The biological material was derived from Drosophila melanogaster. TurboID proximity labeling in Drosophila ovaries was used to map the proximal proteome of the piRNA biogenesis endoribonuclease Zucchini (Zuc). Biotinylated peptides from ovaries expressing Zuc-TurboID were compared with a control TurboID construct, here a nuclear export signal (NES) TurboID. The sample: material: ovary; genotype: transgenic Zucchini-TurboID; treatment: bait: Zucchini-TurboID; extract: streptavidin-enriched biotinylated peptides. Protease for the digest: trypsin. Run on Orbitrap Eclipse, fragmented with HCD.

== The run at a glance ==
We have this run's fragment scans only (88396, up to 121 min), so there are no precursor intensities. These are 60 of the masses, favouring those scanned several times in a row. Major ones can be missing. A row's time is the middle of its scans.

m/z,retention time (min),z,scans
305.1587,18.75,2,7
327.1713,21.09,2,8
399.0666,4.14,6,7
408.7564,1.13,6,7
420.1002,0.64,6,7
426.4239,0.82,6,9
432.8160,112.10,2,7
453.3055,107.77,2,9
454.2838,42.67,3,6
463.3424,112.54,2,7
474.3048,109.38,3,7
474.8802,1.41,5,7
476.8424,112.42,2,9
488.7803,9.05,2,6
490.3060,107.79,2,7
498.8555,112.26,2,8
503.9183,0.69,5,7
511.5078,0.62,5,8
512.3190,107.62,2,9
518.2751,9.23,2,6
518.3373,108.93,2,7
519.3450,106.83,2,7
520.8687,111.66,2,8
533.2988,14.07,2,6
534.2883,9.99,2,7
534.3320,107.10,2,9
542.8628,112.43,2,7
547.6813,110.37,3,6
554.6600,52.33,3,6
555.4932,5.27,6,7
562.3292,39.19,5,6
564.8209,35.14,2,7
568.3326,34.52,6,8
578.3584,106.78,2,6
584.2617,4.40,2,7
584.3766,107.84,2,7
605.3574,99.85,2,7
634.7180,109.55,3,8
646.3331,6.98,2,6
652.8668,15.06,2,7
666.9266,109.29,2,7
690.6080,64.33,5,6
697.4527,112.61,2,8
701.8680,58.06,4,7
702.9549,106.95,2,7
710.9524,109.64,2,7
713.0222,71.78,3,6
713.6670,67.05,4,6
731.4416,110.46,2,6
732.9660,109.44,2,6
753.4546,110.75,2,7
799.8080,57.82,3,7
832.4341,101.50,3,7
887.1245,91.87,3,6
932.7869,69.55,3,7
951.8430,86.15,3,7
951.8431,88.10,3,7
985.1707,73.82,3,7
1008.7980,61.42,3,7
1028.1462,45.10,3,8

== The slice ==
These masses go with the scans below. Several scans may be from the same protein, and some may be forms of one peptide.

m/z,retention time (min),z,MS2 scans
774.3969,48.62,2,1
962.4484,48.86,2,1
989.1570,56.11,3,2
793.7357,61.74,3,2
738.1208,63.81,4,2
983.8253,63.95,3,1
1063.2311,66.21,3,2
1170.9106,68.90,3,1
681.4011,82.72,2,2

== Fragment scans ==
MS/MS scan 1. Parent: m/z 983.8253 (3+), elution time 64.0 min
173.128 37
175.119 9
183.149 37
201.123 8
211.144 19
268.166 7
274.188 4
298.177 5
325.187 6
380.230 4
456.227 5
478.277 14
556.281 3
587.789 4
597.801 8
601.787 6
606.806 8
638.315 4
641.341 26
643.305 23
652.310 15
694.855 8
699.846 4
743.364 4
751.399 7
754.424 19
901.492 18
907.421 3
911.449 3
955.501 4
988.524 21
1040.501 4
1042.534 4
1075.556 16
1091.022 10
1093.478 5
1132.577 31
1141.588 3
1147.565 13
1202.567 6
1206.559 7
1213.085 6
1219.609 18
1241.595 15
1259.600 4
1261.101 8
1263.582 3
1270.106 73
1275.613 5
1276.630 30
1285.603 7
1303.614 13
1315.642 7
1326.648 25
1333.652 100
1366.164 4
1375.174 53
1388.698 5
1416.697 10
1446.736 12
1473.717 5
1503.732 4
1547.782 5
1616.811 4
Peptide call: SIPLGGMLTRESC(cam)TIGGSGSSFIYGFVR (firm)
From: Proteasome subunit beta (Prosbeta1, Q95SA6)
Fragment matches:
a2 173.128
y1 175.119
int. IP-CO 183.149
b2 201.123
int. IP 211.144
int. PLG 268.166
y2 274.188
b3 298.177
int. PLGG 325.187
int. PLGGM 456.227
y4 478.277
y5 641.341
b14-H2O^2 743.364
y6 754.424
y7 901.492
y8 988.524
y19^2 1040.501
y9 1075.556
y20^2 1091.022
y10 1132.577
y21^2 1147.565
y22^2 1213.085
y11 1219.609
y23^2 1241.595
y12-NH3 1259.600
y24-H2O^2 1261.101
y24^2 1270.106
y12 1276.630
y13-H2O 1315.642
y25^2 1326.648
y13 1333.652
y26-H2O^2 1366.164
y26^2 1375.174
y14 1446.736
b14 1503.732
y15 1547.782
b15 1616.811

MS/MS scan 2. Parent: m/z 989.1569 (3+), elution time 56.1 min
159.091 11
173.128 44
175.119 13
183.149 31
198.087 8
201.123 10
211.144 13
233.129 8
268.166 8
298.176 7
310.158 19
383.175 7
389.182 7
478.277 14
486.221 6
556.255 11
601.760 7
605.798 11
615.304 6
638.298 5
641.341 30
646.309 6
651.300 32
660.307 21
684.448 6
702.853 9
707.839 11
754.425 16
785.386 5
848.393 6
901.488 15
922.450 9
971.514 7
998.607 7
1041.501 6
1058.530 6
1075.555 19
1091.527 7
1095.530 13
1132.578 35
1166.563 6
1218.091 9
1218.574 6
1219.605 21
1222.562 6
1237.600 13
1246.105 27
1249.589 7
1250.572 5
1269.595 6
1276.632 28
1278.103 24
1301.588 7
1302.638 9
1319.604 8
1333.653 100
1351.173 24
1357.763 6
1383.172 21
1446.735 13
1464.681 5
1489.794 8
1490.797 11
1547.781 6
Relative to scan 1, this peptide measures about 15.99 Da heavier. Recurring here: that scan's y7, y9, y10, y11, y12, y13, y14 and y15. Shifted by that mass, divided by the ion's charge: that scan's y23^2 to 1249.589, y24^2 to 1278.103, y26^2 to 1383.172.
Peptide call: SIPLGGM(ox)LTRESC(cam)TIGGSGSSFIYGFVR (firm)
From: Proteasome subunit beta (Prosbeta1, Q95SA6)
Fragment matches:
a2 173.128
y1 175.119
int. IP-CO 183.149
b2 201.123
int. IP 211.144
int. PLG 268.166
b3 298.176
y4 478.277
y5 641.341
y6 754.425
y7 901.488
y26^3 922.450
y9-NH3 1058.530
y9 1075.555
y10 1132.578
y11 1219.605
y24-CH4SO^2 1246.105
y23^2 1249.589
y24-NH3^2 1269.595
y12 1276.632
y24^2 1278.103
y13 1333.653
y26-CH4SO^2 1351.173
y26^2 1383.172
y14 1446.735
y15 1547.781

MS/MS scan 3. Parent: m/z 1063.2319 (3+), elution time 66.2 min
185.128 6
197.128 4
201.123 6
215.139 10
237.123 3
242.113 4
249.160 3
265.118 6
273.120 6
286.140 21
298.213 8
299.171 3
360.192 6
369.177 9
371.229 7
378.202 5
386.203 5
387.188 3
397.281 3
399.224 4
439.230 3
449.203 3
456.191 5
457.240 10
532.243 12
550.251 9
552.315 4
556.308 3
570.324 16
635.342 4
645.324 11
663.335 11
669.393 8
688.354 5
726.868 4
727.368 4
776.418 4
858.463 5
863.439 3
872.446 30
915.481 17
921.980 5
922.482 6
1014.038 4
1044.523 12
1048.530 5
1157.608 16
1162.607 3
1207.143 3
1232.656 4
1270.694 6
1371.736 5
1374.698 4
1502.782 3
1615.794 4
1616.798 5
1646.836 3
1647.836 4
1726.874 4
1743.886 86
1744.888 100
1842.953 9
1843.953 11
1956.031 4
Peptide call: IGDITYISGQIALVPGSMTIIEGGIRPQC(cam)K (firm)
From: Diphthine--ammonia ligase (Dph6, Q8MRI4)
Fragment matches:
int. IA 185.128
int. VP 197.128
int. IS 201.123
int. IT 215.139
int. TY-CO 237.123
int. PGS 242.113
int. TY 265.118
int. SGQ 273.120
b3 286.140
int. IAL 298.213
int. GQI 299.171
int. ITY-H2O 360.192
a4 371.229
int. ITY 378.202
int. ISGQ 386.203
int. GDIT 387.188
int. IALV 397.281
b4 399.224
a6 635.342
b6-H2O 645.324
b6 663.335
y5 688.354
b7 776.418
y7 858.463
y16^2 872.446
y8 915.481
y17^2 921.980
y17^2+i 922.482
y19^2 1014.038
y9 1044.523
b10 1048.530
y10 1157.608
b12 1232.656
y11 1270.694
y12 1371.736
y13 1502.782
y15 1646.836
y15+i 1647.836
y16-NH3 1726.874
y16 1743.886
y16+i 1744.888
y17 1842.953
y17+i 1843.953
y18 1956.031

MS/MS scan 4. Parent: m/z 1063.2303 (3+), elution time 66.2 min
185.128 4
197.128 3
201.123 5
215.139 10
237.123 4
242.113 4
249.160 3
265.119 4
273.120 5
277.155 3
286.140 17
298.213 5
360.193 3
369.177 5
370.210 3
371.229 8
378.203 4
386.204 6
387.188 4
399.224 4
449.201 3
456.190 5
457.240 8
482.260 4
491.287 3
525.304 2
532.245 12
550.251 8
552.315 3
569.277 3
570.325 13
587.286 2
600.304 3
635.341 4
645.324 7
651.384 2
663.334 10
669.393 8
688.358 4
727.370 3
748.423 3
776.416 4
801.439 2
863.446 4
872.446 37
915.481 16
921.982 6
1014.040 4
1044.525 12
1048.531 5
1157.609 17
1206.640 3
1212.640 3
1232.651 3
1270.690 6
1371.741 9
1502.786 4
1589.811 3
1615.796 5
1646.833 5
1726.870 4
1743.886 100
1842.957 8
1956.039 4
The same precursor as scan 3 and at about the same time. Recurring here: that scan's y13, y15, y16, y16^2, y17, y17^2, y18 and y19^2.
Peptide call: IGDITYISGQIALVPGSMTIIEGGIRPQC(cam)K (firm)
From: Diphthine--ammonia ligase (Dph6, Q8MRI4)
Fragment matches:
int. IA 185.128
int. VP 197.128
int. IS 201.123
int. IT 215.139
int. TY-CO 237.123
int. PGS 242.113
int. YI-CO 249.160
int. TY 265.119
int. SGQ 273.120
int. YI 277.155
b3 286.140
int. IAL 298.213
int. ITY-H2O 360.193
int. GQIA 370.210
a4 371.229
int. ITY 378.203
int. ISGQ 386.204
int. GDIT 387.188
b4 399.224
b5-H2O 482.260
int. ITYI 491.287
int. PGSMTI 587.286
a6 635.341
b6-H2O 645.324
b6 663.334
y5 688.358
a7 748.423
b7 776.416
y6 801.439
b8 863.446
y16^2 872.446
y8 915.481
y17^2 921.982
y19^2 1014.040
y9 1044.525
b10 1048.531
y10 1157.609
y23^2 1206.640
b12 1232.651
y11 1270.690
y12 1371.741
y13 1502.786
y14 1589.811
y15 1646.833
y16-NH3 1726.870
y16 1743.886
y17 1842.957
y18 1956.039

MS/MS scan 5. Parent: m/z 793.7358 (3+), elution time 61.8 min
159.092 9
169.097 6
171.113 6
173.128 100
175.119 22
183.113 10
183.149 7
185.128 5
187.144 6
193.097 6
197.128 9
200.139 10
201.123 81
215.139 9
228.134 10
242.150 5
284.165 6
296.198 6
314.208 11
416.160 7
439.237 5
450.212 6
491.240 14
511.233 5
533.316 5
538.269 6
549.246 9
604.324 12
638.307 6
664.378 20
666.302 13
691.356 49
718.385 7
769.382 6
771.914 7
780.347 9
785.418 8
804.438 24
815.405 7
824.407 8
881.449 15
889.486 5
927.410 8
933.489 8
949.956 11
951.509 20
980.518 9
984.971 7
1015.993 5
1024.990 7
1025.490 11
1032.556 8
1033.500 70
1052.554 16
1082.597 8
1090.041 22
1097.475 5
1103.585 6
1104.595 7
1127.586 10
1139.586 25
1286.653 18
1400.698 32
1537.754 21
Peptide call: TVLPAC(cam)SLHNFSTFLSIC(cam)GVR (firm)
From: Diphthine--ammonia ligase (Dph6, Q8MRI4)
Fragment matches:
int. PA 169.097
a2 173.128
y1 175.119
b2-H2O 183.113
b2 201.123
b3-H2O 296.198
b3 314.208
int. PAC(cam)S 416.160
y4 491.240
b10-H2O^2 538.269
y5 604.324
int. PAC(cam)SLH 666.302
y6 691.356
y13^2 769.382
y7 804.438
y8-H2O 933.489
y8 951.509
y17^2 984.971
b18-H2O^2 1015.993
y18^2 1033.500
y9 1052.554
y19^2 1090.041
y10 1139.586
y11 1286.653
y12 1400.698
y13 1537.754

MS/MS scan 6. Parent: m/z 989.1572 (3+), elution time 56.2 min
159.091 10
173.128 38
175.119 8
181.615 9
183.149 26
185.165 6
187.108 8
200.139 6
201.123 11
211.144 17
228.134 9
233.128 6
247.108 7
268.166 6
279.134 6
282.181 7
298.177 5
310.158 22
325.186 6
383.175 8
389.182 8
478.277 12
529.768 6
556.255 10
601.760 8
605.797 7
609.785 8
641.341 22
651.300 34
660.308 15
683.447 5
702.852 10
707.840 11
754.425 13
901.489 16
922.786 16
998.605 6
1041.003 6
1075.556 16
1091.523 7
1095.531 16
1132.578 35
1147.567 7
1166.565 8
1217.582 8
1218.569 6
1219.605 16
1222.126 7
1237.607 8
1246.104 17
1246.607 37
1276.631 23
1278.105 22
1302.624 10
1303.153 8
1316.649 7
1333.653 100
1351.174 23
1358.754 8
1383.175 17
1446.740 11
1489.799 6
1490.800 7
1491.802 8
The same precursor as scan 2 and at about the same time. Recurring here: that scan's y9, y10, y11, y12, y13, y14, y24^2 and y26^2.
Peptide call: SIPLGGM(ox)LTRESC(cam)TIGGSGSSFIYGFVR (firm)
From: Proteasome subunit beta (Prosbeta1, Q95SA6)
Fragment matches:
a2 173.128
y1 175.119
int. IP-CO 183.149
b2 201.123
int. IP 211.144
int. LGG 228.134
int. PLG 268.166
b3 298.177
int. PLGG 325.186
y4 478.277
y9-NH3^2 529.768
y5 641.341
y6 754.425
y7 901.489
y9 1075.556
y10 1132.578
y21^2 1147.567
y11 1219.605
y24-CH4SO^2 1246.104
y24-CH4SO^2+i 1246.607
y12 1276.631
y24^2 1278.105
y13 1333.653
y26-CH4SO^2 1351.174
y26^2 1383.175
y14 1446.740

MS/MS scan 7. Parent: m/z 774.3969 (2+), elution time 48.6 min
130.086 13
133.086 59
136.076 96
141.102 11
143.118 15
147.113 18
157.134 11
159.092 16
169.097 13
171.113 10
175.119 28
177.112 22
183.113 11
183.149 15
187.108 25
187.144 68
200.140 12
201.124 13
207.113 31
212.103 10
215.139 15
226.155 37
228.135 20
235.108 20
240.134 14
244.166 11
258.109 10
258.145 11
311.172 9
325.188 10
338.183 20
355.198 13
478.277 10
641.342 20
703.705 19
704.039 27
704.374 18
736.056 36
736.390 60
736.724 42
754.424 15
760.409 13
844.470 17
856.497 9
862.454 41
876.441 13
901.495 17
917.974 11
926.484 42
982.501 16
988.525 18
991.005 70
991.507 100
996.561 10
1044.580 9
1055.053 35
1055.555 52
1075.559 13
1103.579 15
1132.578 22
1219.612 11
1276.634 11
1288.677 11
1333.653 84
Against scan 1, the neutral mass is about 1401.67 Da lighter. Recurring here: scan 1's y6, y7, y8, y9, y10, y11, y12 and y13. Moved by the same mass: that scan's b15 to 215.139 (b2 here).
Peptide call: TIGGSGSSFIYGFVR (firm)
From: Proteasome subunit beta (Prosbeta1, Q95SA6)
Fragment matches:
imm. Y 136.076
y1 175.119
a2 187.144
b2 215.139
int. IGG 228.135
a3 244.166
b4-H2O 311.172
y4 478.277
y5 641.342
y6 754.424
y7 901.495
y8 988.525
y9 1075.559
y10 1132.578
y11 1219.612
y12 1276.634
y13 1333.653

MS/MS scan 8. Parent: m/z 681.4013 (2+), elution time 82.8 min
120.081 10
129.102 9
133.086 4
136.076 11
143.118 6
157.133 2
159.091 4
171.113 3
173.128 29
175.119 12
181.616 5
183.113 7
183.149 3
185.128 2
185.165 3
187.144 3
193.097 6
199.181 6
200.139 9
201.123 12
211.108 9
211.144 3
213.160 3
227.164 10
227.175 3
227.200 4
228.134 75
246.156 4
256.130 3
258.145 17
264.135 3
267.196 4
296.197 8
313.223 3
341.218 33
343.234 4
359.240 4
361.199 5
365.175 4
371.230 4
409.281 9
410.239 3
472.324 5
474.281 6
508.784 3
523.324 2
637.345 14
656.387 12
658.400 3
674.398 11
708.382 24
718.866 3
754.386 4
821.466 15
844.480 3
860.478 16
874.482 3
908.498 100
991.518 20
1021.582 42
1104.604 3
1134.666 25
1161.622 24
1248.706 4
Peptide call: LNLISLAYLWR (firm)
From: Diphthine--ammonia ligase (Dph6, Q8MRI4)
Fragment matches:
imm. Y 136.076
int. LA-CO 157.133
imm. W 159.091
int. IS-CO 173.128
y1 175.119
int. IS-H2O 183.113
int. LA 185.128
int. LI-CO 199.181
a2 200.139
int. IS 201.123
b2-NH3 211.108
int. LI 227.175
b2 228.134
a3 313.223
b3 341.218
y2 361.199
y3 474.281
b5-H2O 523.324
y4 637.345
y5 708.382
y6 821.466
y7 908.498
y8 1021.582
y9 1134.666
y10 1248.706

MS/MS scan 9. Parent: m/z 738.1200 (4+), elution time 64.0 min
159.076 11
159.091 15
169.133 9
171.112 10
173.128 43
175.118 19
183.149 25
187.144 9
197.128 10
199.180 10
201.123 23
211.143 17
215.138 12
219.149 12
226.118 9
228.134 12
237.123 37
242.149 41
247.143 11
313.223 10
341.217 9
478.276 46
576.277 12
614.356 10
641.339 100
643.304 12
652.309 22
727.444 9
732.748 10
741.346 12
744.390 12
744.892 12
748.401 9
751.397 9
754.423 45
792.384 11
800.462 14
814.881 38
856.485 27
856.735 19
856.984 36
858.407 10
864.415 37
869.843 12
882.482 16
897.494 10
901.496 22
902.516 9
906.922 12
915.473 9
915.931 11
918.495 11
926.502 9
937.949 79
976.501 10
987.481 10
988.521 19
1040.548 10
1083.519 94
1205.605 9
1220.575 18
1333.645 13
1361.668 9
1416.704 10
The same neutral mass as scan 1, at another charge and at about the same time. Recurring here: scan 1's b2, y1, y4, y5, y6, y7, y8 and y13.
Peptide call: SIPLGGMLTRESC(cam)TIGGSGSSFIYGFVR (good)
From: Proteasome subunit beta (Prosbeta1, Q95SA6)
Fragment matches:
a2 173.128
y1 175.118
b2 201.123
int. LGG 228.134
y4 478.276
y5 641.339
y6 754.423
y7 901.496
b19^2 937.949
y8 988.521
y13 1333.645

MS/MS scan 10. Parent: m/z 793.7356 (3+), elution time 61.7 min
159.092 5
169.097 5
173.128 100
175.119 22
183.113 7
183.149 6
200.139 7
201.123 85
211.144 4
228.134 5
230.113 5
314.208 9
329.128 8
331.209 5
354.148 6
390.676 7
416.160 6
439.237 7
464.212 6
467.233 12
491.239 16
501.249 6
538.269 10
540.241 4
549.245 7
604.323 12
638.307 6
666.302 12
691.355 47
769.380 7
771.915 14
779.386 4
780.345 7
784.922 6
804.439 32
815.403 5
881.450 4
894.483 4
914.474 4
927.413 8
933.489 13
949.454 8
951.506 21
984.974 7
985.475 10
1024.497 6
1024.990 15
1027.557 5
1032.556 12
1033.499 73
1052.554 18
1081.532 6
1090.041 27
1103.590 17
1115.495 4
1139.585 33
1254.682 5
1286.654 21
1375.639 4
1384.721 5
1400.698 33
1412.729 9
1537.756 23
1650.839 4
The same precursor as scan 5 and at about the same time. The peaks in common include scan 5's y10, y11, y12, y13, y13^2, y17^2, y18^2 and y19^2.
Peptide call: TVLPAC(cam)SLHNFSTFLSIC(cam)GVR (firm)
From: Diphthine--ammonia ligase (Dph6, Q8MRI4)
Fragment matches:
int. PA 169.097
a2 173.128
y1 175.119
b2-H2O 183.113
int. LP-CO 183.149
b2 201.123
int. LP 211.144
b3 314.208
int. PAC(cam) 329.128
y3 331.209
int. PAC(cam)S 416.160
y4 491.239
b10-H2O^2 538.269
y5 604.323
int. PAC(cam)SLH 666.302
y6 691.355
y13^2 769.380
b14-H2O^2 779.386
y7 804.439
y8-H2O 933.489
y16^2 949.454
y8 951.506
y17^2 984.974
y17^2+i 985.475
y18-H2O^2 1024.497
b18^2 1024.990
y18^2 1033.499
y9 1052.554
y19-NH3^2 1081.532
y19^2 1090.041
y10 1139.585
y11 1286.654
y12 1400.698
y13 1537.756
y14 1650.839

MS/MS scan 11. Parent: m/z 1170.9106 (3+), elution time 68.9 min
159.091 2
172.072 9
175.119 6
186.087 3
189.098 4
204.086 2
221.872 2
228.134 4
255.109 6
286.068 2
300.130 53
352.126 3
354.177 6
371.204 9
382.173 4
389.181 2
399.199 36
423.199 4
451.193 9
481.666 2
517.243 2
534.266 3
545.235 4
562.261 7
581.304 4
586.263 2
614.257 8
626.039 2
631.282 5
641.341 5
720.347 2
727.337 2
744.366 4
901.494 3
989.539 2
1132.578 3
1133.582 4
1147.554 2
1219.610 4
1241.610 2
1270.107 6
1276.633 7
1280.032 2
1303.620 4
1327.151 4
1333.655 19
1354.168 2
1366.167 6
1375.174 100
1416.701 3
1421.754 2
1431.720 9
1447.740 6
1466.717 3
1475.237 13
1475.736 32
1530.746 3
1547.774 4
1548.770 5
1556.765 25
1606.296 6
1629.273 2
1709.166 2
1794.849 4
Relative to scan 1, this peptide measures about 561.26 Da heavier. Recurring here: scan 1's y7, y10, y11, y12, y13, y15, y24^2 and y26^2.
Peptide call: (cam)-GGQVYSIPLGGMLTRESC(cam)TIGGSGSSFIYGFVR (fair)
From: Proteasome subunit beta (Prosbeta1, Q95SA6), if the peptide is right
Fragment matches:
b2 172.072
y1 175.119
int. GQ 186.087
int. QV 228.134
b3 300.130
a4 371.204
b4-NH3 382.173
b4 399.199
a5 534.266
b5-NH3 545.235
b5 562.261
b6-H2O 631.282
y5 641.341
b7-H2O 744.366
y7 901.494
y10 1132.578
y10+i 1133.582
y11 1219.610
y24^2 1270.107
y12 1276.633
y13 1333.655
y26-H2O^2 1366.167
y26^2 1375.174
b14 1431.720
y28-NH3^2 1466.717
y28^2 1475.237
y28^2+i 1475.736
y15-NH3 1530.746
y15 1547.774
y15+i 1548.770
y29^2 1556.765
y30^2 1606.296
y17 1794.849

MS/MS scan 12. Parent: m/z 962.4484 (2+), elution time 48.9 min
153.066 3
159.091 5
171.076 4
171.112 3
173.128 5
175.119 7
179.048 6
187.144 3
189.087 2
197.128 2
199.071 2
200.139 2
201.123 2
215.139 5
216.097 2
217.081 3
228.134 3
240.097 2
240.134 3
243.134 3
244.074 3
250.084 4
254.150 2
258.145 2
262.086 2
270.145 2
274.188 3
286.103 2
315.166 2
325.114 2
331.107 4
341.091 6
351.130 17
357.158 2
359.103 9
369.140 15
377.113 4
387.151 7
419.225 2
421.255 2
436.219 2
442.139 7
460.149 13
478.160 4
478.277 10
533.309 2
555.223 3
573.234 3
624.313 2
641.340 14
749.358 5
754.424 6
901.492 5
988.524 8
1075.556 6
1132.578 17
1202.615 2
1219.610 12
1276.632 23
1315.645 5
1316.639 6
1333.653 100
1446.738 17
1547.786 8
Compared with scan 7, this peptide measures about 376.10 Da heavier. The peaks in common include scan 7's y6, y7, y8, y9, y10, y11, y12 and y13.
Peptide call: ESC(cam)TIGGSGSSFIYGFVR (firm)
From: Proteasome subunit beta (Prosbeta1, Q95SA6)
Fragment matches:
int. IG 171.112
y1 175.119
int. TI-CO 187.144
a2 189.087
int. TI-H2O 197.128
b2-H2O 199.071
int. TI 215.139
b2 217.081
int. IGG 228.134
int. C(cam)T-H2O 244.074
int. C(cam)T 262.086
y2 274.188
int. IGGS 315.166
b3-H2O 359.103
b3 377.113
y3 421.255
b4-H2O 460.149
b4 478.160
y4 478.277
b5-H2O 573.234
y5-NH3 624.313
y5 641.340
y6 754.424
y7 901.492
y8 988.524
y9 1075.556
y10 1132.578
y11 1219.610
y12 1276.632
y13-H2O 1315.645
y13-H2O+i 1316.639
y13 1333.653
y14 1446.738
y15 1547.786

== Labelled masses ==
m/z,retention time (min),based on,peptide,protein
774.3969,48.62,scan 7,TIGGSGSSFIYGFVR,Prosbeta1
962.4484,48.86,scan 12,ESC(cam)TIGGSGSSFIYGFVR,Prosbeta1
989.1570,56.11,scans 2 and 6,SIPLGGM(ox)LTRESC(cam)TIGGSGSSFIYGFVR,Prosbeta1
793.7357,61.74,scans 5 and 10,TVLPAC(cam)SLHNFSTFLSIC(cam)GVR,Dph6
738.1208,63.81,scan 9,SIPLGGMLTRESC(cam)TIGGSGSSFIYGFVR,Prosbeta1
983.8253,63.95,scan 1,SIPLGGMLTRESC(cam)TIGGSGSSFIYGFVR,Prosbeta1
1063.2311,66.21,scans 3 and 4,IGDITYISGQIALVPGSMTIIEGGIRPQC(cam)K,Dph6
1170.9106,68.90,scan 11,(cam)-GGQVYSIPLGGMLTRESC(cam)TIGGSGSSFIYGFVR (uncertain),"Prosbeta1, if the peptide is right"
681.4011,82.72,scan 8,LNLISLAYLWR,Dph6

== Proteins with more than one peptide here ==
- Scans 1, 2, 6, 7, 9 and 12: 3 peptides of Proteasome subunit beta (Prosbeta1, Q95SA6). These scans cover residues 128-155 of its 224 residues. Scan 11 may belong here too.
- Scans 3, 4, 5, 8 and 10: 3 peptides of Diphthine--ammonia ligase (Dph6, Q8MRI4). These scans cover residues 129-139, 616-645 and 879-899 of its 901 residues.